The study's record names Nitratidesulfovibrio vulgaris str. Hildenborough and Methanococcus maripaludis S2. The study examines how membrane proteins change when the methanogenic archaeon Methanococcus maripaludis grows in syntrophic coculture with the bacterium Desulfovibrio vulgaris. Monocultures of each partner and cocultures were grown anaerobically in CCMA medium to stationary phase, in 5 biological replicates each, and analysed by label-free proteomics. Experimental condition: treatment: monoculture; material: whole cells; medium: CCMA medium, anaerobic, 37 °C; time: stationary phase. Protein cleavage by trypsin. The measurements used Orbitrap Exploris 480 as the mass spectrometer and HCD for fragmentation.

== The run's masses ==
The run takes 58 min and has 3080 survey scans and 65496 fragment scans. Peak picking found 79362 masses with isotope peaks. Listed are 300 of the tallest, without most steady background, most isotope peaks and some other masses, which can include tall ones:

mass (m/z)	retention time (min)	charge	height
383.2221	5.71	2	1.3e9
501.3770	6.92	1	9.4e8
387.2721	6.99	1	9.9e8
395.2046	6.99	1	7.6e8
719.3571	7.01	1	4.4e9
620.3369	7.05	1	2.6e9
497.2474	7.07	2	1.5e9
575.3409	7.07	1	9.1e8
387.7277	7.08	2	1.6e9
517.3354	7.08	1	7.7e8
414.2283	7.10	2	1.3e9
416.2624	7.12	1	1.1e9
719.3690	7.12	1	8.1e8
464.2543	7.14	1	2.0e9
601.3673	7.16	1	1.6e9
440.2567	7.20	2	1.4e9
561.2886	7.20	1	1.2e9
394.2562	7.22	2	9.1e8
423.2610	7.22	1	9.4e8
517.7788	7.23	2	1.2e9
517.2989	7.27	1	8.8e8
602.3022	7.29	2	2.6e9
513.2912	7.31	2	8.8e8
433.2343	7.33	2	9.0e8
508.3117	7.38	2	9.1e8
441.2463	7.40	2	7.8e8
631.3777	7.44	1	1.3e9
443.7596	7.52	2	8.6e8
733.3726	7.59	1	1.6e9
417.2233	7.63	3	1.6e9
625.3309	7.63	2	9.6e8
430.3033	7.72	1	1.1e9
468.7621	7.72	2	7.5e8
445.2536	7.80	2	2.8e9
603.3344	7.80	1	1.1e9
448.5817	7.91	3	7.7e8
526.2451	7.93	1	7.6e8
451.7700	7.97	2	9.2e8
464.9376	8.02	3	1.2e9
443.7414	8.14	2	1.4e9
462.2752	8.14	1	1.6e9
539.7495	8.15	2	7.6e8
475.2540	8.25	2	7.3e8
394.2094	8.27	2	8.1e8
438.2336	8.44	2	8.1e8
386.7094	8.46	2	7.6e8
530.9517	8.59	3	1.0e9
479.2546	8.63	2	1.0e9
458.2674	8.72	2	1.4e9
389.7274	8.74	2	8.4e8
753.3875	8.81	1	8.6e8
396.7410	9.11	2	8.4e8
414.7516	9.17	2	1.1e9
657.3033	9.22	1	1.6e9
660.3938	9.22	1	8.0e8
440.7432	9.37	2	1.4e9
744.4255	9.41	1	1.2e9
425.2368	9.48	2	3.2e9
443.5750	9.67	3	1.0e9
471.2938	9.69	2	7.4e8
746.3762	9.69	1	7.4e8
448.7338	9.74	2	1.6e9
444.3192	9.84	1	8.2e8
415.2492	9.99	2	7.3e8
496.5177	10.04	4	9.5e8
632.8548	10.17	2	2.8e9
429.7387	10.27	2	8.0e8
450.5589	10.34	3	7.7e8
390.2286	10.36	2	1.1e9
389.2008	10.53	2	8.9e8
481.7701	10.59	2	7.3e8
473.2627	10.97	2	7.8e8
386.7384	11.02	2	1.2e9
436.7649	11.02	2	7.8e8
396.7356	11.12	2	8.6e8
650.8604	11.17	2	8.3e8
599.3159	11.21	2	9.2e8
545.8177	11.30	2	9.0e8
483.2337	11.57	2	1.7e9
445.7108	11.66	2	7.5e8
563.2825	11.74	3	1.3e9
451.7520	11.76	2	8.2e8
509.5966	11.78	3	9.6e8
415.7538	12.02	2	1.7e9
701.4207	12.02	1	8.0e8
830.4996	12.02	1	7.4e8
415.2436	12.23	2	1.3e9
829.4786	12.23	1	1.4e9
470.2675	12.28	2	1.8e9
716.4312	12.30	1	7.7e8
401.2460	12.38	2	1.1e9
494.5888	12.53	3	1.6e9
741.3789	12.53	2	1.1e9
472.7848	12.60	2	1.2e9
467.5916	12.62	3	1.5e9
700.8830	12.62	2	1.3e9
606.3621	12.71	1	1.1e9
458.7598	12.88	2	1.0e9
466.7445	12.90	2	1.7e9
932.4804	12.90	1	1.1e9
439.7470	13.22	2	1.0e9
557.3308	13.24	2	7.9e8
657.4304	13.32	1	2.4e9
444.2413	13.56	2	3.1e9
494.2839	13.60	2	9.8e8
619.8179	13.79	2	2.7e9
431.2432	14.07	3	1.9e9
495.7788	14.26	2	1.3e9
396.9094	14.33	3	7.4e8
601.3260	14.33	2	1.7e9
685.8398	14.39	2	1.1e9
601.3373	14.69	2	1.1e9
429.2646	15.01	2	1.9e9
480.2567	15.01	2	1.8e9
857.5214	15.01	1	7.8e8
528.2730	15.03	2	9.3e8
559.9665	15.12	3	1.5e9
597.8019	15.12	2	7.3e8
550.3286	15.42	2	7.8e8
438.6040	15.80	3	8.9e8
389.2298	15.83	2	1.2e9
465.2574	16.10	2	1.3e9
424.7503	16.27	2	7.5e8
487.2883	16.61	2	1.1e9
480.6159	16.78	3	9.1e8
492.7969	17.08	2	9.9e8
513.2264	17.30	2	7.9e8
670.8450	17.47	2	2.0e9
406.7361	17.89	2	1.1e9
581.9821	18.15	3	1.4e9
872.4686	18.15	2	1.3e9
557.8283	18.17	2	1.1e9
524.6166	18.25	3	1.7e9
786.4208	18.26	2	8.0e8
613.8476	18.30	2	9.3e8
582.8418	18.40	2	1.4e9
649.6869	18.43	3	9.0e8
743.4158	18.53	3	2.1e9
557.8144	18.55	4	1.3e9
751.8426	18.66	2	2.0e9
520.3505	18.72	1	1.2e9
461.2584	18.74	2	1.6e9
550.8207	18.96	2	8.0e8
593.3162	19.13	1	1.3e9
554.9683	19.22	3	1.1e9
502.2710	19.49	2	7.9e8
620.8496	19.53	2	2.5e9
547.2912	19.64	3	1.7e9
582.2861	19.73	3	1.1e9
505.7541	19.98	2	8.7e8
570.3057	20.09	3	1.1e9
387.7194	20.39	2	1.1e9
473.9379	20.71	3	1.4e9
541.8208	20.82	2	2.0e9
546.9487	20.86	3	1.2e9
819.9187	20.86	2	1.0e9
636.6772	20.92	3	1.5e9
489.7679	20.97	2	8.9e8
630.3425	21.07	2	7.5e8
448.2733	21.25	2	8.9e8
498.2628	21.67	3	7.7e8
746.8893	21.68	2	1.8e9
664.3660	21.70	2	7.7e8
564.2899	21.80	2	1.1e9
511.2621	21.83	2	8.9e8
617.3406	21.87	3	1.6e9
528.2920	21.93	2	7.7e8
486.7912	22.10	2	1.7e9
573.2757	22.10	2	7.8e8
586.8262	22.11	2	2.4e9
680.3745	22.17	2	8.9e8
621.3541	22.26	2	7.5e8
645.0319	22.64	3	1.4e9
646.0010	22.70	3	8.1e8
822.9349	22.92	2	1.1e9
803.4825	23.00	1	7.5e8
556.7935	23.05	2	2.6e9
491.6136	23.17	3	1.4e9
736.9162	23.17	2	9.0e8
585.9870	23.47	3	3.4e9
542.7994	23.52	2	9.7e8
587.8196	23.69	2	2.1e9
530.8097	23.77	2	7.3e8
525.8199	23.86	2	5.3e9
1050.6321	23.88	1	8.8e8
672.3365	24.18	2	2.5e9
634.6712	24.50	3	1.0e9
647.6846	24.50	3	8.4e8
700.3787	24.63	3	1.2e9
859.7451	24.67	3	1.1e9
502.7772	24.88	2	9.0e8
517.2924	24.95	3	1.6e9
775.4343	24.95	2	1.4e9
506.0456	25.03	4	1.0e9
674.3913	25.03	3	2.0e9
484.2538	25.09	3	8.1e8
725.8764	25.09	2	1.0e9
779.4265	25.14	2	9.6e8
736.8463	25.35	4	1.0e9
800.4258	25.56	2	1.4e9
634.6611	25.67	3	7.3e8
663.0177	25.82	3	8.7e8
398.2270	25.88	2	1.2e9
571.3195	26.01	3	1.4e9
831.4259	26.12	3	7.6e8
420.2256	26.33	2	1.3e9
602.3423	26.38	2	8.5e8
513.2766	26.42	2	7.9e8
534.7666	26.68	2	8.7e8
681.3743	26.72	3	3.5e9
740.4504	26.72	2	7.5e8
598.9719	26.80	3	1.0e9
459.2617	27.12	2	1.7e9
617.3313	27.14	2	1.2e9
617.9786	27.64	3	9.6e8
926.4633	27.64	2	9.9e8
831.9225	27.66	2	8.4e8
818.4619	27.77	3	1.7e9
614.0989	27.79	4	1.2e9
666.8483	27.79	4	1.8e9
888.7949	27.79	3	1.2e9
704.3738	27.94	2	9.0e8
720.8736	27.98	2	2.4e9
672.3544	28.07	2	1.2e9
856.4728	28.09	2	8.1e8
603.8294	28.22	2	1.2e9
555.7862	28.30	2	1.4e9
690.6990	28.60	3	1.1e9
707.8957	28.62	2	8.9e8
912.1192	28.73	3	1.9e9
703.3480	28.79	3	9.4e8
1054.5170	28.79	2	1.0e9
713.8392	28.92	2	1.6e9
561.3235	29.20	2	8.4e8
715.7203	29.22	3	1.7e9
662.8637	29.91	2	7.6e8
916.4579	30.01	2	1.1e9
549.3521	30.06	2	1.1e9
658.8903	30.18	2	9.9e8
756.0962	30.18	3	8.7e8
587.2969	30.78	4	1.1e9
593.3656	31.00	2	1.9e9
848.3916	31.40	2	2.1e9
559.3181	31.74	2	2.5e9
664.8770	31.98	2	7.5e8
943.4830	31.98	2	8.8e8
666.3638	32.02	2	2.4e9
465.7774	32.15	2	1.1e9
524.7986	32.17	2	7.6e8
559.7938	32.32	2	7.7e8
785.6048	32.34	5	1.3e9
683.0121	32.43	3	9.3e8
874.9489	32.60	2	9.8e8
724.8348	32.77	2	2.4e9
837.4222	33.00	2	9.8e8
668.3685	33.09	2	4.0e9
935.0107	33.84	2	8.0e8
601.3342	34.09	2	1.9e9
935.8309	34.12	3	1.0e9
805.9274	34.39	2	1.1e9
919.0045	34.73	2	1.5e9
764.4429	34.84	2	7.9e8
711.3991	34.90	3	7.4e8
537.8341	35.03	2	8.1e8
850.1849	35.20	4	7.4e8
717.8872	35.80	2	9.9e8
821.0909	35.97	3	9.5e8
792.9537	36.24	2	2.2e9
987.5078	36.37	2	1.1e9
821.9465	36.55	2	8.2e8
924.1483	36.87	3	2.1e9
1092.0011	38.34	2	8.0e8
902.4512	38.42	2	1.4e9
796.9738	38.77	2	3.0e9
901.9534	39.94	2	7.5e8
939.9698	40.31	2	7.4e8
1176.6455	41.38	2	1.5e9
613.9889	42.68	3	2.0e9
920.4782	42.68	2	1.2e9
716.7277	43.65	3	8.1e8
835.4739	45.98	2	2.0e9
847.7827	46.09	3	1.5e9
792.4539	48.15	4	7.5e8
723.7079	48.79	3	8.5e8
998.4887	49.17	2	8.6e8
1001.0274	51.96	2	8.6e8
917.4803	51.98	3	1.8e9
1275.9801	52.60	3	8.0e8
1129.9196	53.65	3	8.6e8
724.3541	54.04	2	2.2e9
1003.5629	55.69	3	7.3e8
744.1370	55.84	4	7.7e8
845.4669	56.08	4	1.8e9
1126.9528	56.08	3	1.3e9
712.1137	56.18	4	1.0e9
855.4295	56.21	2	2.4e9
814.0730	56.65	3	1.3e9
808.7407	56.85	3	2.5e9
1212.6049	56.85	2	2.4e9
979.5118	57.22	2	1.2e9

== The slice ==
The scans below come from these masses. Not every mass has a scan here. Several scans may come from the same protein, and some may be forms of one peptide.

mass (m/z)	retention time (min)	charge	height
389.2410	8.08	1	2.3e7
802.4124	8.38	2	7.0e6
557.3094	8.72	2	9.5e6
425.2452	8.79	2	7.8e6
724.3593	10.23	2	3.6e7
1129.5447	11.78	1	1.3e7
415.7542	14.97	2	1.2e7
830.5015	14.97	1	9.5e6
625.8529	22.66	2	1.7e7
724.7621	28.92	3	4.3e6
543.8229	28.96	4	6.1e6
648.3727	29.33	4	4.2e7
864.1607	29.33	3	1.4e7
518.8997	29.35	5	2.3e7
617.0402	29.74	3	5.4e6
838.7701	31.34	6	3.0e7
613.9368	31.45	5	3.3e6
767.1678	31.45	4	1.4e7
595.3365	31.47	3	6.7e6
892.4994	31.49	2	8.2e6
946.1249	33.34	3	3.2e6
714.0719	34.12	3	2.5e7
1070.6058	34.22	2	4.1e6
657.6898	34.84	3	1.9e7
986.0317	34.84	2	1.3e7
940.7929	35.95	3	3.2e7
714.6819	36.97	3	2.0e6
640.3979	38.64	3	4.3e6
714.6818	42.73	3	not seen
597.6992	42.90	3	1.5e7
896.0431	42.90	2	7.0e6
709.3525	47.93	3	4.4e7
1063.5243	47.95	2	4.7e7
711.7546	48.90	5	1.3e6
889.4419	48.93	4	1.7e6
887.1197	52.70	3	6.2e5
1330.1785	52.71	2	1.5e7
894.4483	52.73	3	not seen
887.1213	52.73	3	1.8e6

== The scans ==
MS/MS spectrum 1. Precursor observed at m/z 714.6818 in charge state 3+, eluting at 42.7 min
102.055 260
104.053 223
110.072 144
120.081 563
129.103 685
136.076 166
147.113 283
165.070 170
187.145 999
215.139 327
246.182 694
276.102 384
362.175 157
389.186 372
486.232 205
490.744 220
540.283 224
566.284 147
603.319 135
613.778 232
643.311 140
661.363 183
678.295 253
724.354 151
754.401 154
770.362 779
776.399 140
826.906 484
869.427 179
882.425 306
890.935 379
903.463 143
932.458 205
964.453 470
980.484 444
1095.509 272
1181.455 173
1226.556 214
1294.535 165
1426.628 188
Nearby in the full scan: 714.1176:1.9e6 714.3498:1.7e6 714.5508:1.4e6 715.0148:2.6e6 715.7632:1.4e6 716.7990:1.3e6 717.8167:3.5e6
Ranked matches:
1) TLM[Oxidation]QLLAEMDGFDSRGDVK: confident
Protein: Proteasome-activating nucleotidase (pan, Q6LWR0)
Identified fragments: 102.055: immonium E, 104.053: immonium M, 120.081: immonium F, 129.103: y1-H2O, 147.113: y1, 187.145: a2, 215.139: b2, 246.182: y2, 276.102: int M[Oxidation]Q, 362.175: b3, 389.186: int LM[Oxidation]Q, 490.744: y9++, 603.319: b5, 613.778: y11++, 661.363: y6, 678.295: y12++, 770.362: y14++, 776.399: y7, 826.906: y15++, 890.935: y16++, 964.453: y17++, 980.484: y9, 1095.509: y10, 1226.556: y11, 1426.628: y13

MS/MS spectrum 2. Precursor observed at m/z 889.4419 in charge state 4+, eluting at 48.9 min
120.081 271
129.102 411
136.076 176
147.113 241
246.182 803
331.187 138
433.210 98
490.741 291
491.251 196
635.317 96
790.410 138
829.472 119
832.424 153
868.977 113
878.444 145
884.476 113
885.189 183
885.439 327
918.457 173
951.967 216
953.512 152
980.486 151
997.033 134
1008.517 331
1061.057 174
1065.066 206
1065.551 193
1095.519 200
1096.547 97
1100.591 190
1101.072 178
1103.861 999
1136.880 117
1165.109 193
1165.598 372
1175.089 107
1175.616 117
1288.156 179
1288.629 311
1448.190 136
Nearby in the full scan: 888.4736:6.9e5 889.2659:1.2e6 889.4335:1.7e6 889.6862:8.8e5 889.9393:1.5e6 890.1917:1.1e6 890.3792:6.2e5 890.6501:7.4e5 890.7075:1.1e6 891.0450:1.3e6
Compared with scan 1, the neutral mass is about 1412.71 Da heavier. Shared peaks include scan 1's y1, y2, y9, y9++ and y10.
Ranked matches:
1) TESLTGGDREVQRTLMQLLAEMDGFDSRGDVK: probable
Protein: Proteasome-activating nucleotidase (pan, Q6LWR0)
Identified fragments: 120.081: immonium F, 129.102: y1-H2O, 147.113: y1, 246.182: y2, 331.187: y6++, 490.741: y9++, 885.189: prec-NH3++++, 885.439: prec-NH3++++ isotope, 951.967: b17++, 980.486: y9, 1008.517: b18++, 1065.066: b19++, 1095.519: y10, 1100.591: b20++, 1103.861: b30+++, 1136.880: b31+++, 1165.109: b21++, 1288.156: b23++

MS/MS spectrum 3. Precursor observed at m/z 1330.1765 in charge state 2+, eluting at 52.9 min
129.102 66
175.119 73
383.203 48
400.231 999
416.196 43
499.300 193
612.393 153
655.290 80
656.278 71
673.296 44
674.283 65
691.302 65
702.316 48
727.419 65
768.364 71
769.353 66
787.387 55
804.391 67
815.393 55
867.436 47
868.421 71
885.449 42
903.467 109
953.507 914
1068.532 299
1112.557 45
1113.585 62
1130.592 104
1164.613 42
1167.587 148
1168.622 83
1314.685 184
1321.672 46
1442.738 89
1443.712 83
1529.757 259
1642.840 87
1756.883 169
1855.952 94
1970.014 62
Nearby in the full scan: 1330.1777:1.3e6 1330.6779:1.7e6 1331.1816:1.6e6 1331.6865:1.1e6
Ranked matches:
1) SSTGPNFLVNLSQFVDPEDIVPGAR: confident
Protein: Proteasome-activating nucleotidase (pan, Q6LWR0)
Identified fragments: 175.119: y1, 383.203: y4-NH3, 400.231: y4, 416.196: int GPNF, 499.300: y5, 612.393: y6, 673.296: b7-H2O, 674.283: b7-NH3, 691.302: b7, 727.419: y7, 804.391: b8, 885.449: b9-H2O, 903.467: b9, 953.507: y9, 1068.532: y10, 1112.557: b11-H2O, 1130.592: b11, 1167.587: y11, 1314.685: y12, 1321.672: prec-NH3++, 1442.738: y13, 1529.757: y14, 1642.840: y15, 1756.883: y16, 1855.952: y17

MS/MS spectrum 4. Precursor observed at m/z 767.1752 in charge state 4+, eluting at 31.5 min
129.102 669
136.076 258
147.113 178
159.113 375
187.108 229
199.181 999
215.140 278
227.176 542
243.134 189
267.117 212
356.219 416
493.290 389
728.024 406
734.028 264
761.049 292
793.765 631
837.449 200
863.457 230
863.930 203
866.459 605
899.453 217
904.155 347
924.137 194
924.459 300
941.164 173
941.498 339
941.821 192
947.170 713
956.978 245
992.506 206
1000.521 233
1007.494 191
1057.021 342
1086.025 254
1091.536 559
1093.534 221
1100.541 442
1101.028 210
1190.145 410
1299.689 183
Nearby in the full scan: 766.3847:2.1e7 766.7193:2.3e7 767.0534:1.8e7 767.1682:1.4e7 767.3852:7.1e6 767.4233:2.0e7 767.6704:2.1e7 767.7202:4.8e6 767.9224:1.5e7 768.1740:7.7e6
Ranked matches:
1) IIEISMPDEDGRLEILKIHTEKMNLK: probable
Protein: Proteasome-activating nucleotidase (pan, Q6LWR0)
Identified fragments: 129.102: y1-H2O, 147.113: y1, 199.181: a2, 215.140: int IE-CO, 227.176: b2, 243.134: int IE, 356.219: b3, 793.765: y20+++, 837.449: y21+++, 863.457: y7, 866.459: y22+++, 899.453: b8, 904.155: y23+++, 947.170: y24+++, 1000.521: y8, 1190.145: y20++

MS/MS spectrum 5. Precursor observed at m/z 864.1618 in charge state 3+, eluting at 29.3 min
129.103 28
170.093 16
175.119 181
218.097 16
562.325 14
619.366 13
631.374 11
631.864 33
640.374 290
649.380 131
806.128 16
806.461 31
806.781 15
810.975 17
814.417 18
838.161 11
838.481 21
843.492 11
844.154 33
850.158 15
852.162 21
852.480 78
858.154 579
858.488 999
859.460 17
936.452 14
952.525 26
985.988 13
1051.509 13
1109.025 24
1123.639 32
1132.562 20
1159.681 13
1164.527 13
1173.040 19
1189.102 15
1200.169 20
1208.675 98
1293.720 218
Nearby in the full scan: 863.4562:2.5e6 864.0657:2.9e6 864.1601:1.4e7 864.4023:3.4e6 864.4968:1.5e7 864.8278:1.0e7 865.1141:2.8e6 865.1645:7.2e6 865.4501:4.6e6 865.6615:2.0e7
Ranked matches:
1) IIAATNRPDILDPAILRPGRFDR: possible
Protein: Proteasome-activating nucleotidase (pan, Q6LWR0), if the peptide is right
Identified fragments: 175.119: y1, 640.374: y11-H2O++, 649.380: y11++, 810.975: y14-H2O++, 858.154: prec-H2O+++, 858.488: prec-NH3+++, 952.525: b9, 1200.169: b22-NH3++, 1208.675: b22++, 1293.720: b12

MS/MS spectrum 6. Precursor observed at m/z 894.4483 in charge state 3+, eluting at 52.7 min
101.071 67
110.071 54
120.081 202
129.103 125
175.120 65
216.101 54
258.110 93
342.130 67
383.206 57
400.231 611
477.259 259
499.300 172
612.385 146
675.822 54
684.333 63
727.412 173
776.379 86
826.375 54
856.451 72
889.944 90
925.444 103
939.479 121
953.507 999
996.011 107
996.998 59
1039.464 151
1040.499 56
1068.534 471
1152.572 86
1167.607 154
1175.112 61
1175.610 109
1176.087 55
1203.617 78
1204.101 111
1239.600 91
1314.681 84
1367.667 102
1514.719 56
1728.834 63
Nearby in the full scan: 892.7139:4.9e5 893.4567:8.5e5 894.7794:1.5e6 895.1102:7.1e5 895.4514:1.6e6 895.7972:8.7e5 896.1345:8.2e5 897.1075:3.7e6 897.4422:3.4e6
Ranked matches: no reliable match

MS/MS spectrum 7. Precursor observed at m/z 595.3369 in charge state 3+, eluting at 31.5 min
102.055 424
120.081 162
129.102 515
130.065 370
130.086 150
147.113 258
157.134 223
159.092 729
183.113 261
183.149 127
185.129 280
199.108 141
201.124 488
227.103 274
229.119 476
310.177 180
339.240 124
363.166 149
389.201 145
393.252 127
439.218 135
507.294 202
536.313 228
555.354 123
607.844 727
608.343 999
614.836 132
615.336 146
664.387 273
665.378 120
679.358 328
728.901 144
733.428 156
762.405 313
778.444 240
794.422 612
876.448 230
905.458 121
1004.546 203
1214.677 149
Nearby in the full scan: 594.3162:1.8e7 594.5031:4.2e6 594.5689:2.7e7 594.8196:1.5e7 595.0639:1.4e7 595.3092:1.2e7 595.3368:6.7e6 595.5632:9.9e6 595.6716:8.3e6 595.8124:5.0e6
Ranked matches:
1) EVVELPLKNPELFEK: confident
Protein: Proteasome-activating nucleotidase (pan, Q6LWR0)
Identified fragments: 102.055: a1, 120.081: immonium F, 129.102: y1-H2O, 130.086: y1-NH3, 147.113: y1, 199.108: int PE-CO, 201.124: a2, 227.103: int PE, 229.119: b2, 310.177: b3-H2O, 339.240: int PLK, 439.218: b4-H2O, 536.313: y4, 607.844: y10++, 664.387: y11++, 728.901: y12++, 762.405: y6, 778.444: y13++, 876.448: y7, 1004.546: y8, 1214.677: y10
Probable second peptide in the scan: LAEKLKEMGVEEPEWTNFVK (4+, m/z 595.06): 185.129: b2, 393.252: y3, 507.294: y4, 555.354: b5, 608.343: y5, 794.422: y6

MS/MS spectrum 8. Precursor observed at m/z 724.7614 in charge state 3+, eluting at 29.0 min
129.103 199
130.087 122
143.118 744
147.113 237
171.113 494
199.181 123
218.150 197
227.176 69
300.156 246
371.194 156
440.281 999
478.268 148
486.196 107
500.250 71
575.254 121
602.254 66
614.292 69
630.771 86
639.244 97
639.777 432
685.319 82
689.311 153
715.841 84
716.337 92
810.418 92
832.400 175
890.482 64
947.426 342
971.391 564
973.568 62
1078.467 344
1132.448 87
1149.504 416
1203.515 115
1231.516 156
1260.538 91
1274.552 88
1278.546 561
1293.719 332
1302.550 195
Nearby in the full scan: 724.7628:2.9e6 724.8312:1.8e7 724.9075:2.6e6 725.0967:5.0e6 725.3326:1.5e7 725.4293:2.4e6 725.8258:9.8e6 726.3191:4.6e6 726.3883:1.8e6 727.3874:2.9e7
Ranked matches:
1) IIAATNRPDILDPAILRPGR: possible
Protein: Proteasome-activating nucleotidase (pan, Q6LWR0), if the peptide is right
Identified fragments: 199.181: a2, 227.176: b2, 440.281: y8++, 973.568: y18++, 1293.719: b12

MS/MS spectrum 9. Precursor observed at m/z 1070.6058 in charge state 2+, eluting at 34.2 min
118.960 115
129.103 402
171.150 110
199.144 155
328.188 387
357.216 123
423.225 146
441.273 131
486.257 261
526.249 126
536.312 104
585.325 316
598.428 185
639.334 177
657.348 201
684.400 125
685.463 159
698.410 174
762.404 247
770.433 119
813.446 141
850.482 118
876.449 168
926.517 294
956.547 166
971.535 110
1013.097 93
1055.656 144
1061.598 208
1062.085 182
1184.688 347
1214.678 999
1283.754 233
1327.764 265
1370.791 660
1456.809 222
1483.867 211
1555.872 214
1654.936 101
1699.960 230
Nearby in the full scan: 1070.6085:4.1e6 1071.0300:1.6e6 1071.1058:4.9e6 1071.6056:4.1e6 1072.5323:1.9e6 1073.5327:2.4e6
Compared with scan 7, this peptide measures about 356.21 Da heavier. Shared peaks include scan 7's y4, y6, y7 and y10. Moved by the same mass, divided by the ion's charge: scan 7's b2 to 585.325 (b5 here), y13++ to 956.547 (y16++ here).
Ranked matches:
1) DIKEVVELPLKNPELFEK: probable
Protein: Proteasome-activating nucleotidase (pan, Q6LWR0)
Identified fragments: 129.103: y1-H2O, 171.150: int VV-CO, 199.144: int VV, 328.188: int EVV, 357.216: b3, 423.225: y3, 441.273: int VVEL, 486.257: b4, 536.312: y4, 585.325: b5, 684.400: b6, 762.404: y6, 813.446: b7, 850.482: b15-H2O++, 876.449: y7, 926.517: b8, 956.547: y16++, 1013.097: y17++, 1061.598: prec-H2O++, 1062.085: prec-NH3++, 1214.678: y10, 1327.764: y11, 1456.809: y12, 1555.872: y13, 1654.936: y14, 1699.960: b15-H2O

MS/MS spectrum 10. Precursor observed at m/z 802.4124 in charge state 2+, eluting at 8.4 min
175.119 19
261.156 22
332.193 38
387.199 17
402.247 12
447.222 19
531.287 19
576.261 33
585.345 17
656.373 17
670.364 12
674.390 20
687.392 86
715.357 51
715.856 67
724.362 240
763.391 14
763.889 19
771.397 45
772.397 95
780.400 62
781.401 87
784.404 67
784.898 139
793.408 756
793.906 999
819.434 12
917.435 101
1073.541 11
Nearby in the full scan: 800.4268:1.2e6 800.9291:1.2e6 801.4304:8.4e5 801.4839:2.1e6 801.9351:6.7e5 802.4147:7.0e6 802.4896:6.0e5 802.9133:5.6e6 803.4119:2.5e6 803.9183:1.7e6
Ranked matches:
1) RTESLTGGDREVQR: probable
Protein: Proteasome-activating nucleotidase (pan, Q6LWR0)
Identified fragments: 175.119: y1, 387.199: b3, 402.247: y3, 531.287: y4, 687.392: y5, 715.357: b13++, 715.856: y13-NH3++, 724.362: y13++, 784.404: b8-H2O, 793.408: prec-H2O++, 793.906: prec-NH3++, 917.435: b9, 1073.541: b10

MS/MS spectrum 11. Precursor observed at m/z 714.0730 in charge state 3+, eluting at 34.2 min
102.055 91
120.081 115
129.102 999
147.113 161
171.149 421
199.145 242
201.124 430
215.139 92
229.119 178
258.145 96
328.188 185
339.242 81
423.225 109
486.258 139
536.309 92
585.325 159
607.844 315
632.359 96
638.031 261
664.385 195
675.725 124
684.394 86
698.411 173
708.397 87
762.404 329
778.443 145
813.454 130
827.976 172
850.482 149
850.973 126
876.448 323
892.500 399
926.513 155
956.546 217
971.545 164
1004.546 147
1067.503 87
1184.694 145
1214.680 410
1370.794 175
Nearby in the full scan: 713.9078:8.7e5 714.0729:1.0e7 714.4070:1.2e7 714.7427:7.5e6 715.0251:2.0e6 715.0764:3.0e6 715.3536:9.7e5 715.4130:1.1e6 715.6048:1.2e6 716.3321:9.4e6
Same neutral mass as scan 9, at another charge and at about the same time. Recurring here: that scan's b6, b8, y3, y4, y6, y7, y10 and y16++.
Ranked matches:
1) DIKEVVELPLKNPELFEK: confident
Protein: Proteasome-activating nucleotidase (pan, Q6LWR0)
Identified fragments: 102.055: immonium E, 120.081: immonium F, 129.102: y1-H2O, 147.113: y1, 171.149: int VV-CO, 199.145: int VV, 201.124: a2, 229.119: b2, 258.145: y2-H2O, 328.188: int EVV, 339.242: int PLK, 423.225: y3, 486.258: b4, 536.309: y4, 585.325: b5, 607.844: y10++, 638.031: y16+++, 664.385: y11++, 675.725: y17+++, 684.394: b6, 708.397: prec-NH3+++, 762.404: y6, 778.443: y13++, 827.976: y14++, 850.482: b15-H2O++, 850.973: b15-NH3++, 876.448: y7, 892.500: y15++, 926.513: b8, 956.546: y16++, 1004.546: y8, 1214.680: y10

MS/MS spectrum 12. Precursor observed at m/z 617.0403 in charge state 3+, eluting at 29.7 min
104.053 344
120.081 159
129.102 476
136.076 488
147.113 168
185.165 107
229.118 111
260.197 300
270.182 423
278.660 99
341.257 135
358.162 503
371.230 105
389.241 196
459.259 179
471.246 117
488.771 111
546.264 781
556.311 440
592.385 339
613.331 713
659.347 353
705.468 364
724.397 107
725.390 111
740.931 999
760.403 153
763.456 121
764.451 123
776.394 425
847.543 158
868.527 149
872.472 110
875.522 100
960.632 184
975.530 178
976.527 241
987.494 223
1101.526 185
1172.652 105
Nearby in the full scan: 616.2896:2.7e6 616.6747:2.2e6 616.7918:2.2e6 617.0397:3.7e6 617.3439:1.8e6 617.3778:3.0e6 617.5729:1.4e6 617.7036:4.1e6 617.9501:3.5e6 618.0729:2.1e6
Ranked matches:
1) VGIVPPKGVLLYGPPGTGK: confident
Protein: Proteasome-activating nucleotidase (pan, Q6LWR0)
Identified fragments: 129.102: a2, 136.076: immonium Y, 147.113: y1, 270.182: b3, 278.660: y6++, 459.259: y5, 556.311: y6, 592.385: int PPKGVL, 613.331: y7, 740.931: y15++, 764.451: b16-NH3++, 776.394: y8, 847.543: b9, 875.522: y18++, 960.632: b10

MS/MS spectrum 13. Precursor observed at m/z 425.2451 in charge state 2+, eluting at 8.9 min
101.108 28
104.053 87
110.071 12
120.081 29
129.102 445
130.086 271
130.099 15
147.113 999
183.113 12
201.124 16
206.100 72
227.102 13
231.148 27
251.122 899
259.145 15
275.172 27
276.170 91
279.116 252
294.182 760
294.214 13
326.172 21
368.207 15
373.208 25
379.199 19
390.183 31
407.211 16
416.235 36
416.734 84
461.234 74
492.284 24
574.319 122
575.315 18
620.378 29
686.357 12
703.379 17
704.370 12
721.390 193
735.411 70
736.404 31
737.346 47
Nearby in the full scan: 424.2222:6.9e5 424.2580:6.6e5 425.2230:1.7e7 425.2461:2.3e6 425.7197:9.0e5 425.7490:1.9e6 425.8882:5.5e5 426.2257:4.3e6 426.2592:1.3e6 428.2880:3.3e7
Ranked matches:
1) KFIGEGAK: confident
Protein: Proteasome-activating nucleotidase (pan, Q6LWR0)
Identified fragments: 101.108: a1, 120.081: immonium F, 129.102: y1-H2O, 130.086: y1-NH3, 147.113: y1, 201.124: y2-NH3, 259.145: b2-NH3, 275.172: y3, 276.170: b2, 416.734: prec-NH3++, 461.234: y5, 574.319: y6, 575.315: b5, 686.357: b7-NH3, 703.379: b7, 721.390: y7

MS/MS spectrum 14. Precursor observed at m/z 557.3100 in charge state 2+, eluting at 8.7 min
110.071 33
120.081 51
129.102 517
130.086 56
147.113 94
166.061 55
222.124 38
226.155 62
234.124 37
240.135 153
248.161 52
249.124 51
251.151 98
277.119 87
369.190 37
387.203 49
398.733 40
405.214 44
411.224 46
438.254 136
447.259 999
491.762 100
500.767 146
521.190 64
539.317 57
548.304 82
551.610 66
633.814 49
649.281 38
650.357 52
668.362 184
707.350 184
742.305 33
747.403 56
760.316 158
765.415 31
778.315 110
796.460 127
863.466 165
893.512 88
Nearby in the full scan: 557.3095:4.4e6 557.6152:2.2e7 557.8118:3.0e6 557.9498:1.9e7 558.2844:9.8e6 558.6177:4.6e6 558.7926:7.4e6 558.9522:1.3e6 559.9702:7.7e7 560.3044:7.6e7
Ranked matches:
1) IHTEKMNLK: probable
Protein: Proteasome-activating nucleotidase (pan, Q6LWR0)
Identified fragments: 110.071: immonium H, 129.102: y1-H2O, 130.086: y1-NH3, 147.113: y1, 251.151: b2, 491.762: y8-H2O++, 500.767: y8++, 548.304: prec-H2O++, 863.466: y7
Probable second peptide in the scan: EKFEEDPKEKYTK (3+, m/z 557.61): 248.161: y2, 405.214: b3, 411.224: y3, 539.317: y4, 668.362: y5, 796.460: y6, 893.512: y7

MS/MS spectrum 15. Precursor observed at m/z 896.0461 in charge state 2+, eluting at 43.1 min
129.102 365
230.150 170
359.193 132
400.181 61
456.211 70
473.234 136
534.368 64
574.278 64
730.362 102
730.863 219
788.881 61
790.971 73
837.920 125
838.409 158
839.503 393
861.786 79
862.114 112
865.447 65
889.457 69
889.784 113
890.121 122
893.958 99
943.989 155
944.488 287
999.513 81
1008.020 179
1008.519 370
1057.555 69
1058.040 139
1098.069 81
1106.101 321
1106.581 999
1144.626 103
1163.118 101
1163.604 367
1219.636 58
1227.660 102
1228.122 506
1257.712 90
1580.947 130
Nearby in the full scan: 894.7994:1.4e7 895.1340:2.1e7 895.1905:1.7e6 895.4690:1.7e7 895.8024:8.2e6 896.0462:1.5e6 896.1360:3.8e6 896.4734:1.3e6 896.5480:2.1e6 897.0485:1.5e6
Ranked matches:
1) IPPLILGTILDKVNER: probable
Protein: Proteasome-activating nucleotidase (pan, Q6LWR0)
Identified fragments: 534.368: b5, 790.971: y14++, 839.503: y15++, 1144.626: y10, 1257.712: y11, 1580.947: y14

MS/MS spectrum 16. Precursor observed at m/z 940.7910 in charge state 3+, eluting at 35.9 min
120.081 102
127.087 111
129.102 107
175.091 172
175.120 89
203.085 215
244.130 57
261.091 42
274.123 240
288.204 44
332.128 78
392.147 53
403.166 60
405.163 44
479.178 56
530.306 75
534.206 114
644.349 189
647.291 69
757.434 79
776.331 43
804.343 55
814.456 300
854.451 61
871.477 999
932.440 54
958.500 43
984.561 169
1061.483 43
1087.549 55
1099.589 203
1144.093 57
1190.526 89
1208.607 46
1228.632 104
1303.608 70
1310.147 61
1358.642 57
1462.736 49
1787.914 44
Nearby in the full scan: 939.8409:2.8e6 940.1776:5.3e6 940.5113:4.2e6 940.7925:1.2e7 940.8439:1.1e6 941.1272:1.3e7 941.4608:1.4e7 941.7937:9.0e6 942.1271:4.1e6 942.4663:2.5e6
Ranked matches:
1) AMAMEIEEKPDISFEDIGGLNNQIR: confident
Protein: Proteasome-activating nucleotidase (pan, Q6LWR0)
Identified fragments: 120.081: immonium F, 175.091: a2, 175.120: y1, 203.085: b2, 261.091: int ME, 274.123: b3, 288.204: y2, 332.128: int AME, 392.147: int FED, 405.163: b4, 479.178: int SFED, 530.306: y4, 534.206: b5, 644.349: y5, 647.291: b6, 757.434: y6, 776.331: b7, 814.456: y7, 854.451: y8-NH3, 871.477: y8, 958.500: y17++, 984.561: y9, 1087.549: y19++, 1099.589: y10, 1144.093: y20++, 1208.607: y21++, 1228.632: y11, 1358.642: b12, 1462.736: y13

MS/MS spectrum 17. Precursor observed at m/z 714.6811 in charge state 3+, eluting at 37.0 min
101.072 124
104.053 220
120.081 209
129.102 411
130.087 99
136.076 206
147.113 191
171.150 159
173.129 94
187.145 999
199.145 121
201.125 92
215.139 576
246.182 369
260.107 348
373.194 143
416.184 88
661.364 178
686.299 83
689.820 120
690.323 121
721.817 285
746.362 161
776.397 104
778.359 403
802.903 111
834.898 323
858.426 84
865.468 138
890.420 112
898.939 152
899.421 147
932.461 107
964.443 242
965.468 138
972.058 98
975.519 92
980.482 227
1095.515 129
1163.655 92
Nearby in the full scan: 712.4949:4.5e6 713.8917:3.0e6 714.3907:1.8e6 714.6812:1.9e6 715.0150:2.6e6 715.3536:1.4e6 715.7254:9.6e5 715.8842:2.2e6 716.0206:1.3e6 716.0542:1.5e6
The same precursor as scan 1, but 6 min earlier. A modification may sit on another residue here, which would move the fragments between the two sites. Shared peaks include that scan's b2, y1, y2, y6, y7, y9, y10 and y17++.
Ranked matches:
1) TLMQLLAEM[Oxidation]DGFDSRGDVK: confident
Protein: Proteasome-activating nucleotidase (pan, Q6LWR0)
Identified fragments: 101.072: immonium Q, 104.053: immonium M, 120.081: immonium F, 129.102: y1-H2O, 130.087: y1-NH3, 147.113: y1, 187.145: a2, 215.139: b2, 246.182: y2, 260.107: int MQ, 373.194: int LMQ, 661.364: y6, 686.299: y12++, 689.820: y13-CH4SO++, 690.323: y13-CH4SO++ isotope, 721.817: y13++, 746.362: y14-CH4SO++, 776.397: y7, 778.359: y14++, 802.903: y15-CH4SO++, 834.898: y15++, 890.420: y16-NH3++, 964.443: y17++, 980.482: y9, 1095.515: y10

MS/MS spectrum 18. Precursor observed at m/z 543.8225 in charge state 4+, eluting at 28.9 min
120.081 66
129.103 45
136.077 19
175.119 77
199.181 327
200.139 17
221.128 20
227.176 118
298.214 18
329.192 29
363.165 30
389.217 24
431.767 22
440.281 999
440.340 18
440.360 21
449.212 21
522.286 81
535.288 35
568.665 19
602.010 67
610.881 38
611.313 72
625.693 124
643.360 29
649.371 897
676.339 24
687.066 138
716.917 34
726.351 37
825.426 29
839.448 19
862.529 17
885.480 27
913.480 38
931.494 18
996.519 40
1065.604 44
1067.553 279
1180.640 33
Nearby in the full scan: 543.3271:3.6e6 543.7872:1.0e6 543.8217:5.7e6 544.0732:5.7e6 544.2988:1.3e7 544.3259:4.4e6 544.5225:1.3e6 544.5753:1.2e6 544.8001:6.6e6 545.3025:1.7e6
Ranked matches:
1) IIAATNRPDILDPAILRPGR: confident
Protein: Proteasome-activating nucleotidase (pan, Q6LWR0)
Identified fragments: 175.119: y1, 199.181: a2, 227.176: b2, 298.214: b3, 329.192: y3, 431.767: y8-NH3++, 440.281: y8++, 602.010: y16+++, 610.881: y11++, 625.693: y17+++, 649.371: y18+++, 687.066: y19+++, 716.917: y13++, 862.529: y8-NH3, 1065.604: b10

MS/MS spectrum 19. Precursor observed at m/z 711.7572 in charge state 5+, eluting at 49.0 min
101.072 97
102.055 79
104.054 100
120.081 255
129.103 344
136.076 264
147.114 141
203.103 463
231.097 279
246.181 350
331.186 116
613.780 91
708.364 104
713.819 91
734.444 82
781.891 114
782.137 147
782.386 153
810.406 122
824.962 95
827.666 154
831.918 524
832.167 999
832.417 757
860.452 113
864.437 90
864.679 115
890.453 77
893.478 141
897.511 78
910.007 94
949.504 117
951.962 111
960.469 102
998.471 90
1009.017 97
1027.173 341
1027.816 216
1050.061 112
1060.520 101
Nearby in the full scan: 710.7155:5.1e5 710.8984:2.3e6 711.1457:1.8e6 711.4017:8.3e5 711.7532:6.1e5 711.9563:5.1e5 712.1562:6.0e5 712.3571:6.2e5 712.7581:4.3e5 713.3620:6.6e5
The same neutral mass as scan 2, at another charge and at about the same time. Shared peaks include scan 2's b17++, y1, y2 and y6++.
Ranked matches:
1) TESLTGGDREVQRTLMQLLAEMDGFDSRGDVK: possible
Protein: Proteasome-activating nucleotidase (pan, Q6LWR0), if the peptide is right
Identified fragments: 101.072: immonium Q, 102.055: immonium E, 104.054: immonium M, 120.081: immonium F, 129.103: y1-H2O, 147.114: y1, 203.103: a2, 231.097: b2, 246.181: y2, 331.186: y6++, 613.780: y11++, 713.819: y13++, 951.962: b17++

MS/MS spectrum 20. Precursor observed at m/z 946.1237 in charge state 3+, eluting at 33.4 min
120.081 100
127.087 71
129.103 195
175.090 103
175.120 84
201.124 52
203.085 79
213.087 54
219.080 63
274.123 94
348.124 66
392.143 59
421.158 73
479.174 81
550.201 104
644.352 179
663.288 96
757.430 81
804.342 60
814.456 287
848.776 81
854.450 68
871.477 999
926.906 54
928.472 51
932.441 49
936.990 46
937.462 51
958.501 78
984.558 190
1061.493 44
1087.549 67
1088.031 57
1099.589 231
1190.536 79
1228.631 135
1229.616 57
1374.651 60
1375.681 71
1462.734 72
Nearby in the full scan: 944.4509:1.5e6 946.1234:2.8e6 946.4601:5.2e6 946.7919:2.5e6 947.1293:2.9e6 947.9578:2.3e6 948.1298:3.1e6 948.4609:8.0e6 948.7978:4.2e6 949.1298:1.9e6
Compared with scan 16, the neutral mass is about 16.00 Da heavier. Shared peaks include scan 16's y7, y8, y9, y10, y11, y13, y17++ and y19++. Moved by the same mass: that scan's b4 to 421.158, b5 to 550.201, b6 to 663.288.
Ranked matches:
1) AMAM[Oxidation]EIEEKPDISFEDIGGLNNQIR: probable
2) AM[Oxidation]AMEIEEKPDISFEDIGGLNNQIR: unlikely
These differ only in where the modification sits.
Protein: Proteasome-activating nucleotidase (pan, Q6LWR0)
Identified fragments for the leading candidate: 120.081: immonium F, 175.090: a2, 175.120: y1, 201.124: int IS, 203.085: b2, 213.087: int PD, 219.080: int AM[Oxidation], 274.123: b3, 348.124: int AM[Oxidation]E, 421.158: b4, 550.201: b5, 644.352: y5, 663.288: b6, 757.430: y6, 814.456: y7, 854.450: y8-NH3, 871.477: y8, 926.906: b16++, 958.501: y17++, 984.558: y9, 1087.549: y19++, 1099.589: y10, 1228.631: y11, 1462.734: y13

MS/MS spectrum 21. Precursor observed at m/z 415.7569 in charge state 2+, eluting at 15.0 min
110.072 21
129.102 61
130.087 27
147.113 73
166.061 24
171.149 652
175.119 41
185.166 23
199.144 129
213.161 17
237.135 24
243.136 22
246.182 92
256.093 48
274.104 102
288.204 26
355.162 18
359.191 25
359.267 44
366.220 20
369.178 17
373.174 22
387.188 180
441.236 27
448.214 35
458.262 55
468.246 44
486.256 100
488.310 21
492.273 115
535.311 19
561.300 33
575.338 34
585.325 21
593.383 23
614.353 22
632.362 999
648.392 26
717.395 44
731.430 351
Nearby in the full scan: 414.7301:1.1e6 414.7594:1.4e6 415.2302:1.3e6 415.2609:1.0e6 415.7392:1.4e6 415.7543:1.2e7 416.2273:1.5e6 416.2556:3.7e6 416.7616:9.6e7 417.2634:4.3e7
Ranked matches:
1) VVGSELVK: confident
Protein: Proteasome-activating nucleotidase (pan, Q6LWR0)
Identified fragments: 129.102: y1-H2O, 130.087: y1-NH3, 147.113: y1, 171.149: a2, 185.166: int LV-CO, 199.144: b2, 213.161: int LV, 243.136: int EL, 246.182: y2, 256.093: int GSE-H2O, 274.104: int GSE, 359.267: y3, 366.220: y7++, 373.174: int VGSE, 387.188: int GSEL, 488.310: y4, 575.338: y5, 585.325: b6, 614.353: y6-H2O, 632.362: y6, 731.430: y7

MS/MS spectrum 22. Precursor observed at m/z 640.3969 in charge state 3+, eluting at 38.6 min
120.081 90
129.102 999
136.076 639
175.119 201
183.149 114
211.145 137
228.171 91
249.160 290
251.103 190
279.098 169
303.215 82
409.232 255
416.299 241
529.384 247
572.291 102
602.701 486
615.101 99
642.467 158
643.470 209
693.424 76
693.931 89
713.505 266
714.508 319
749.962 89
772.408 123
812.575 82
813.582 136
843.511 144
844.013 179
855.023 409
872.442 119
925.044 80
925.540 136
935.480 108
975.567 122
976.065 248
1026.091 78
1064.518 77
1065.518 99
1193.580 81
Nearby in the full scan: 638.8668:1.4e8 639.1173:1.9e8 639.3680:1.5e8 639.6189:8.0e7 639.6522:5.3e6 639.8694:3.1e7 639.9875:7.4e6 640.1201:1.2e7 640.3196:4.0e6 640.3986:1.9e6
Ranked matches:
1) IPPLILGTILDKVNERK: possible
Protein: Proteasome-activating nucleotidase (pan, Q6LWR0), if the peptide is right
Identified fragments: 129.102: y1-H2O, 183.149: a2, 211.145: b2, 303.215: y2, 602.701: y16+++, 749.962: y13++, 855.023: y15++
Probable second peptide in the scan: VKDYVTYGEIDKDTLVALILKR (4+, m/z 638.87): 175.119: y1, 228.171: b2, 416.299: y3, 529.384: y4, 642.467: y5, 713.505: y6, 812.575: y7

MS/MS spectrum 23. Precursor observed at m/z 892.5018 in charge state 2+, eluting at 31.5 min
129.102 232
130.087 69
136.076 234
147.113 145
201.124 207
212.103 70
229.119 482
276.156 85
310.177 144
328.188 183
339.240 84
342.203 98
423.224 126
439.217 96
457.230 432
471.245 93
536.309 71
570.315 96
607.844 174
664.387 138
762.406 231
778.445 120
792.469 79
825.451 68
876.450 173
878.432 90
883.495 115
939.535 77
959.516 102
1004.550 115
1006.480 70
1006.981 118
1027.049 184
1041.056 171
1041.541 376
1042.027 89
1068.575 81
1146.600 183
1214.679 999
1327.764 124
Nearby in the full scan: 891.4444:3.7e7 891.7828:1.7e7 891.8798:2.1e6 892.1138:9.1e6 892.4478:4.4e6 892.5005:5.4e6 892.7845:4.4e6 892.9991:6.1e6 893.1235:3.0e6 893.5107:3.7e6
The same neutral mass as scan 7, at another charge and at about the same time. Recurring here: scan 7's y4, y6, y7, y8, y10, y10++, y11++ and y13++.
Ranked matches:
1) EVVELPLKNPELFEK: confident
Protein: Proteasome-activating nucleotidase (pan, Q6LWR0)
Identified fragments: 129.102: y1-H2O, 130.087: y1-NH3, 147.113: y1, 201.124: a2, 212.103: int NP, 229.119: b2, 276.156: y2, 310.177: b3-H2O, 328.188: b3, 339.240: int PLK, 342.203: int VEL, 423.224: y3, 439.217: b4-H2O, 457.230: b4, 536.309: y4, 570.315: b5, 607.844: y10++, 664.387: y11++, 762.406: y6, 778.445: y13++, 876.450: y7, 883.495: prec-H2O++, 1004.550: y8, 1214.679: y10, 1327.764: y11

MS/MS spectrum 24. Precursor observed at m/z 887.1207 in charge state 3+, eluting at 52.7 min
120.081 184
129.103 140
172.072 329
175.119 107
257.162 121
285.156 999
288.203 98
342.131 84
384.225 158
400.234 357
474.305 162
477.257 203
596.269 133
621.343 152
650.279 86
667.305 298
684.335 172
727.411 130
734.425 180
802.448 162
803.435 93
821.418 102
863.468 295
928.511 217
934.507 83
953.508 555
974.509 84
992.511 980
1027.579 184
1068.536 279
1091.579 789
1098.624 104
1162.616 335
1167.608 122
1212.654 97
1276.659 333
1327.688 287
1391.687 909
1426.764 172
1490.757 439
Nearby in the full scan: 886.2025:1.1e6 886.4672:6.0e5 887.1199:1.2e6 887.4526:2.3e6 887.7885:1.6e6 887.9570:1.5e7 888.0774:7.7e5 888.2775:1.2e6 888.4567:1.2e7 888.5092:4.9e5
Same neutral mass as scan 3, at another charge and at about the same time. Shared peaks include that scan's y1, y4, y7, y9, y10 and y11.
Ranked matches:
1) SSTGPNFLVNLSQFVDPEDIVPGAR: probable
Protein: Proteasome-activating nucleotidase (pan, Q6LWR0)
Identified fragments: 120.081: immonium F, 175.119: y1, 342.131: int DPE, 400.234: y4, 477.257: y9++, 727.411: y7, 953.508: y9, 1068.536: y10, 1167.608: y11
Probable second peptide in the scan: NGLVDNAVEELM[Oxidation]SVLR (2+, m/z 887.96): 172.072: b2, 285.156: b3, 288.203: y2, 384.225: b4, 474.305: y4, 621.343: y5, 684.335: b7, 734.425: y6, 863.468: y7, 992.511: y8, 1091.579: y9, 1162.616: y10, 1276.659: y11, 1391.687: y12, 1490.757: y13

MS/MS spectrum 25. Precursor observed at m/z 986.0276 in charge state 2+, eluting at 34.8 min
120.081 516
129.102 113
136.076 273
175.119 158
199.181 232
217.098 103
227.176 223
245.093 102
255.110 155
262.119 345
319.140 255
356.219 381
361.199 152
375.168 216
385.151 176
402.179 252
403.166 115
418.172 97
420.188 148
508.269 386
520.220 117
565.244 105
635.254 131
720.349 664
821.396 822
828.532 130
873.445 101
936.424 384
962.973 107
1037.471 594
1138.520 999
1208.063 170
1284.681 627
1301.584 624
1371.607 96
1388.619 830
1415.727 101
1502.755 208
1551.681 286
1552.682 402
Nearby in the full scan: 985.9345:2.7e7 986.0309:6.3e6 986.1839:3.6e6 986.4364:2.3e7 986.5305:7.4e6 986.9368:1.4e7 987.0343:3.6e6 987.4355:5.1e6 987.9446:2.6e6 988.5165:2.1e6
Ranked matches:
1) IIEISMPDEDGRLEILK: probable
Protein: Proteasome-activating nucleotidase (pan, Q6LWR0)
Identified fragments: 129.102: y1-H2O, 199.181: a2, 227.176: b2, 356.219: b3, 828.532: y7, 1284.681: y11, 1415.727: y12, 1502.755: y13
Probable second peptide in the scan: FNGTYSYTTDTPDFWR (2+, m/z 985.94): 175.119: y1, 262.119: b2, 319.140: b3, 361.199: y2, 420.188: b4, 508.269: y3, 720.349: y5, 821.396: y6, 936.424: y7, 1037.471: y8, 1138.520: y9, 1301.584: y10, 1388.619: y11, 1551.681: y12

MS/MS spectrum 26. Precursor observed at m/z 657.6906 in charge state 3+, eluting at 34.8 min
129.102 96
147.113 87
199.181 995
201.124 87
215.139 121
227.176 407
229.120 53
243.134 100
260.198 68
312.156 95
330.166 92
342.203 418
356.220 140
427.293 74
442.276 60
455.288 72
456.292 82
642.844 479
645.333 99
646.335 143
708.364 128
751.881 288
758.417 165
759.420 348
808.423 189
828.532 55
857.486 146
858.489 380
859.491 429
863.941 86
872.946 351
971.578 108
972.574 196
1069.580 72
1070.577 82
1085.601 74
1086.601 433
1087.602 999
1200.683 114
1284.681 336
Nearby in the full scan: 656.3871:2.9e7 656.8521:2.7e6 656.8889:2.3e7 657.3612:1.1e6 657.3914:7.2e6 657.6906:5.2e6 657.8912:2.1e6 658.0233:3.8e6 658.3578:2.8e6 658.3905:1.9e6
Same neutral mass as scan 25, at another charge and at about the same time. Recurring here: that scan's b2, b3, y7 and y11.
Ranked matches:
1) IIEISMPDEDGRLEILK: confident
Protein: Proteasome-activating nucleotidase (pan, Q6LWR0)
Identified fragments: 129.102: y1-H2O, 147.113: y1, 199.181: a2, 201.124: int IS, 215.139: int IE-CO, 227.176: b2, 243.134: int IE, 260.198: y2, 312.156: int EIS-H2O, 330.166: int EIS, 356.220: b3, 642.844: y11++, 708.364: y12++, 751.881: y13++, 808.423: y14++, 828.532: y7, 863.941: y15-H2O++, 872.946: y15++, 1284.681: y11
Probable second peptide in the scan: IIDIVLDRANGL (2+, m/z 656.39): 342.203: b3, 455.288: b4, 645.333: y6, 758.417: y7, 857.486: y8, 1085.601: y10

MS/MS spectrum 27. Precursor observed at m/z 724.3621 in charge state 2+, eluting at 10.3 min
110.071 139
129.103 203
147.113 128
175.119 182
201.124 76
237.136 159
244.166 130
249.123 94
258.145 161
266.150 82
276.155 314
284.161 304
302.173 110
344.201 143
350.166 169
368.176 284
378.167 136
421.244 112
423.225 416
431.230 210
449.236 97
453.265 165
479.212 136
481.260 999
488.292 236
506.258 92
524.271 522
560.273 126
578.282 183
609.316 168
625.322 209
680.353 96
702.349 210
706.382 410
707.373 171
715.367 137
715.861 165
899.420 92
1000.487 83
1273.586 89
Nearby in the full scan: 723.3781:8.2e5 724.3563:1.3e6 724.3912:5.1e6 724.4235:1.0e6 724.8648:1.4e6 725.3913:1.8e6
Ranked matches:
1) TESLTGGDREVQR: possible
Protein: Proteasome-activating nucleotidase (pan, Q6LWR0), if the peptide is right
Identified fragments: 175.119: y1, 609.316: y11++, 715.367: prec-H2O++, 715.861: prec-NH3++, 899.420: b9-H2O, 1000.487: y9-NH3, 1273.586: b12

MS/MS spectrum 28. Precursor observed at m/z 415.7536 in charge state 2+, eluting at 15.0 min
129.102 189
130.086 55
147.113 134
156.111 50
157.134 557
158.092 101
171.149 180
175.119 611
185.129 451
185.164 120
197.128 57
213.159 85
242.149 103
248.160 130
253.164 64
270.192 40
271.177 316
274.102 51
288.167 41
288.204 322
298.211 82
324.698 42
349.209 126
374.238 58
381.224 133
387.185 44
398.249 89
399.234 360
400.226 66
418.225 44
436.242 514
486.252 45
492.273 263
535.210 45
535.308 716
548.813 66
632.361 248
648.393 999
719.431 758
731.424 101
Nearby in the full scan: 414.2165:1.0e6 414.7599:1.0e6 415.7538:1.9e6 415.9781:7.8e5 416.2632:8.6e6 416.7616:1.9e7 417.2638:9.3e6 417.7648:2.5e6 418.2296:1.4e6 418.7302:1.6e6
The same precursor as scan 21 and at about the same time. Recurring here: that scan's y1, y6 and y7.
Ranked matches:
1) VVGSELVK: probable
Protein: Proteasome-activating nucleotidase (pan, Q6LWR0)
Identified fragments: 129.102: y1-H2O, 130.086: y1-NH3, 147.113: y1, 171.149: a2, 632.361: y6, 731.424: y7

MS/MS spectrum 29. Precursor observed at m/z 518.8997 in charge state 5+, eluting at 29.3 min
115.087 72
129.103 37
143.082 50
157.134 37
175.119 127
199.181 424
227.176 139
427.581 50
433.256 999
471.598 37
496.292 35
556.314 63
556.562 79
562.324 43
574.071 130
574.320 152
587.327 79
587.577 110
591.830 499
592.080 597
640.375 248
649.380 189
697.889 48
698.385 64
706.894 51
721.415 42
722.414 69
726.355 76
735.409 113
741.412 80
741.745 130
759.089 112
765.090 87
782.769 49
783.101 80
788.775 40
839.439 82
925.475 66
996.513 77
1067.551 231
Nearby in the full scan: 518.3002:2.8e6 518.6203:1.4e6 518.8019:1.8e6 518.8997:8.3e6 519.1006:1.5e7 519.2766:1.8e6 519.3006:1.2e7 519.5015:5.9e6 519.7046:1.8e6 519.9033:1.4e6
Relative to scan 18, the neutral mass is about 418.20 Da heavier. Recurring here: that scan's b2 and y1. Shifted by that mass, divided by the ion's charge: scan 18's y8++ to 649.380 (y11++ here), y16+++ to 741.412 (y19+++ here), y17+++ to 765.090 (y20+++ here), y18+++ to 788.775 (y21+++ here).
Ranked matches:
1) IIAATNRPDILDPAILRPGRFDR: probable
Protein: Proteasome-activating nucleotidase (pan, Q6LWR0)
Identified fragments: 115.087: int AA-CO, 143.082: int AA, 175.119: y1, 199.181: a2, 227.176: b2, 433.256: y11+++, 471.598: y12+++, 640.375: y11-H2O++, 649.380: y11++, 697.889: y12-H2O++, 698.385: y12-NH3++, 706.894: y12++, 741.412: y19+++, 741.745: y19+++ isotope, 765.090: y20+++, 788.775: y21+++

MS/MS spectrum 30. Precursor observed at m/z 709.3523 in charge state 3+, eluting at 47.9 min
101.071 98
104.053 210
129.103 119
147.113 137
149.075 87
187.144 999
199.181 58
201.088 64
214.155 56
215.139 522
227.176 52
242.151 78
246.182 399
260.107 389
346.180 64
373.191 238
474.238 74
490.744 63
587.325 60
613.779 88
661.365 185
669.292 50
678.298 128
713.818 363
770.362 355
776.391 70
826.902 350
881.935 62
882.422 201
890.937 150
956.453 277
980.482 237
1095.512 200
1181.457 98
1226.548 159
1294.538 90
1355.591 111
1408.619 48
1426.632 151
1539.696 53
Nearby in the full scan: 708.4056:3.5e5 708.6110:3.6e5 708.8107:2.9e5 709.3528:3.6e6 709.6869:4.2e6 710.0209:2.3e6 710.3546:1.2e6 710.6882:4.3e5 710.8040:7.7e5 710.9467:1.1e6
Compared with scan 17, this peptide measures about 15.99 Da lighter. Shared peaks include scan 17's b2, y1, y2, y6, y7, y9 and y10. Moved by the same mass, divided by the ion's charge: that scan's y12++ to 678.298, y13++ to 713.818, y14++ to 770.362, y15++ to 826.902, y17++ to 956.453.
Ranked matches:
1) TLMQLLAEMDGFDSRGDVK: confident
Protein: Proteasome-activating nucleotidase (pan, Q6LWR0)
Identified fragments: 101.071: immonium Q, 104.053: immonium M, 129.103: y1-H2O, 147.113: y1, 187.144: a2, 199.181: int LL-CO, 201.088: int AE, 214.155: int QL-CO, 215.139: b2, 227.176: int LL, 242.151: int QL, 246.182: y2, 260.107: int MQ, 346.180: b3, 373.191: int LMQ, 474.238: b4, 490.744: y9++, 587.325: b5, 613.779: y11++, 661.365: y6, 669.292: y12-H2O++, 678.298: y12++, 713.818: y13++, 770.362: y14++, 776.391: y7, 826.902: y15++, 881.935: y16-H2O++, 882.422: y16-NH3++, 890.937: y16++, 956.453: y17++, 980.482: y9, 1095.512: y10, 1226.548: y11, 1355.591: y12, 1408.619: y13-H2O, 1426.632: y13

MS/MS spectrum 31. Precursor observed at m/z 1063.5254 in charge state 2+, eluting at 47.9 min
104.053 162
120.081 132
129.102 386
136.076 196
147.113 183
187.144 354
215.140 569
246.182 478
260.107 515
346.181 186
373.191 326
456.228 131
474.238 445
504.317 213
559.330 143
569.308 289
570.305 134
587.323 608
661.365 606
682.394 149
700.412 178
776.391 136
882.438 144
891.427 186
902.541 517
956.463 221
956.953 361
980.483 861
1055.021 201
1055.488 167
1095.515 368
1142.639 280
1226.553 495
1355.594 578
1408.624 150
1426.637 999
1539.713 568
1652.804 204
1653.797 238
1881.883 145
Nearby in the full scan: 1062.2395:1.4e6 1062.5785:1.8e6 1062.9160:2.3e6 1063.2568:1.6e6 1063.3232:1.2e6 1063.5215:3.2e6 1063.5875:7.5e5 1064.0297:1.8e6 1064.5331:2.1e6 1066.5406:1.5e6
Same neutral mass as scan 30, at another charge and at about the same time. Shared peaks include that scan's y6, y7, y9, y10, y11, y12, y13 and y17++.
Ranked matches:
1) TLMQLLAEMDGFDSRGDVK: confident
Protein: Proteasome-activating nucleotidase (pan, Q6LWR0)
Identified fragments: 104.053: immonium M, 120.081: immonium F, 129.102: y1-H2O, 147.113: y1, 187.144: a2, 215.140: b2, 246.182: y2, 260.107: int MQ, 346.181: b3, 373.191: int LMQ, 456.228: b4-H2O, 474.238: b4, 559.330: a5, 569.308: b5-H2O, 570.305: b5-NH3, 587.323: b5, 661.365: y6, 682.394: b6-H2O, 700.412: b6, 776.391: y7, 956.463: y17++, 980.483: y9, 1095.515: y10, 1226.553: y11, 1355.594: y12, 1408.624: y13-H2O, 1426.637: y13, 1539.713: y14, 1652.804: y15, 1653.797: y15 isotope

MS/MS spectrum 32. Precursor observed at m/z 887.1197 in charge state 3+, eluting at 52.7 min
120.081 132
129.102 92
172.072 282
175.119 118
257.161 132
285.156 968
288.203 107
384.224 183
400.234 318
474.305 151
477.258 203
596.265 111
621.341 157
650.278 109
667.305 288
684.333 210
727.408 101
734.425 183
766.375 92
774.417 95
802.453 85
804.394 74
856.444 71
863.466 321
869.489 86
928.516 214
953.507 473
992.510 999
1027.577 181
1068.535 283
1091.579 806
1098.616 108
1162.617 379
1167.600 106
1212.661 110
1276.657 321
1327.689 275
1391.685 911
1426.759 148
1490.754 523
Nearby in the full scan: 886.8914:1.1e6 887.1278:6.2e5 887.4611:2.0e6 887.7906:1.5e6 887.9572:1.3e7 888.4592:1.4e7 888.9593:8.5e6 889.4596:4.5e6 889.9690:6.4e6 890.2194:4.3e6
Same neutral mass as scan 3, in a different charge state and at about the same time. Recurring here: that scan's b8, y1, y4, y7, y9, y10 and y11.
Ranked matches:
1) SSTGPNFLVNLSQFVDPEDIVPGAR: probable
Protein: Proteasome-activating nucleotidase (pan, Q6LWR0)
Identified fragments: 120.081: immonium F, 175.119: y1, 400.234: y4, 477.258: y9++, 727.408: y7, 804.394: b8, 856.444: y8, 953.507: y9, 1068.535: y10, 1167.600: y11
Probable second peptide in the scan: NGLVDNAVEELM[Oxidation]SVLR (2+, m/z 887.96): 172.072: b2, 285.156: b3, 288.203: y2, 384.224: b4, 474.305: y4, 621.341: y5, 684.333: b7, 734.425: y6, 863.466: y7, 992.510: y8, 1091.579: y9, 1162.617: y10, 1276.657: y11, 1391.685: y12, 1490.754: y13

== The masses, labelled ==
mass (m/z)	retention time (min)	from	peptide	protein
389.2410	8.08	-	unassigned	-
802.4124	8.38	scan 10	RTESLTGGDREVQR	pan
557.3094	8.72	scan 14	IHTEKMNLK	pan
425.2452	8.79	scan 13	KFIGEGAK	pan
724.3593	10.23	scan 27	TESLTGGDREVQR (uncertain)	pan, if the peptide is right
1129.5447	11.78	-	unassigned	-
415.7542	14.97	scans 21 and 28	VVGSELVK	pan
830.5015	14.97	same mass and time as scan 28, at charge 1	VVGSELVK	pan
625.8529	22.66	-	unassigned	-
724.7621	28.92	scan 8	IIAATNRPDILDPAILRPGR (uncertain)	pan, if the peptide is right
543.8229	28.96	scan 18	IIAATNRPDILDPAILRPGR	pan
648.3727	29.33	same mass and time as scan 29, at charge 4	IIAATNRPDILDPAILRPGRFDR	pan
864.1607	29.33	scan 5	IIAATNRPDILDPAILRPGRFDR (uncertain)	pan, if the peptide is right
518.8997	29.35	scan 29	IIAATNRPDILDPAILRPGRFDR	pan
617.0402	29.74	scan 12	VGIVPPKGVLLYGPPGTGK	pan
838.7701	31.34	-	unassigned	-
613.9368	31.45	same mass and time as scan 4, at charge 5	IIEISMPDEDGRLEILKIHTEKMNLK	pan
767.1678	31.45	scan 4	IIEISMPDEDGRLEILKIHTEKMNLK	pan
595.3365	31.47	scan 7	EVVELPLKNPELFEK	pan
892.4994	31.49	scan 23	EVVELPLKNPELFEK	pan
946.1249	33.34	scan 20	AMAM[Oxidation]EIEEKPDISFEDIGGLNNQIR (site uncertain)	pan
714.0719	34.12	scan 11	DIKEVVELPLKNPELFEK	pan
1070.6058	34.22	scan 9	DIKEVVELPLKNPELFEK	pan
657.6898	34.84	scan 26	IIEISMPDEDGRLEILK	pan
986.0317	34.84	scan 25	IIEISMPDEDGRLEILK	pan
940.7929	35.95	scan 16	AMAMEIEEKPDISFEDIGGLNNQIR	pan
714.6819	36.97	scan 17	TLMQLLAEM[Oxidation]DGFDSRGDVK	pan
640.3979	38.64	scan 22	IPPLILGTILDKVNERK (uncertain)	pan, if the peptide is right
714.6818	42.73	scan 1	TLM[Oxidation]QLLAEMDGFDSRGDVK	pan
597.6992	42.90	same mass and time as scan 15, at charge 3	IPPLILGTILDKVNER	pan
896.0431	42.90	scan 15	IPPLILGTILDKVNER	pan
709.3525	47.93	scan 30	TLMQLLAEMDGFDSRGDVK	pan
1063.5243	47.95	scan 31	TLMQLLAEMDGFDSRGDVK	pan
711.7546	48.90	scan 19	TESLTGGDREVQRTLMQLLAEMDGFDSRGDVK (uncertain)	pan, if the peptide is right
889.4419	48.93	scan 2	TESLTGGDREVQRTLMQLLAEMDGFDSRGDVK	pan
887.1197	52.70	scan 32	SSTGPNFLVNLSQFVDPEDIVPGAR	pan
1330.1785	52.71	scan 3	SSTGPNFLVNLSQFVDPEDIVPGAR	pan
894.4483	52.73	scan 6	unassigned	-
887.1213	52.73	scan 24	SSTGPNFLVNLSQFVDPEDIVPGAR	pan

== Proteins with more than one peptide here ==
- Scans 1, 2, 3, 4, 7, 9, 10, 11, 12, 13, 14, 15, 16, 17, 18, 20, 21, 23, 24, 25, 26, 28, 29, 30, 31 and 32: 16 peptides of Proteasome-activating nucleotidase (pan, Q6LWR0). These scans cover residues 67-82, 88-112, 134-195, 213-228 and 257-338 of its 407 residues. Scans 5, 8, 19, 22 and 27 may belong here too.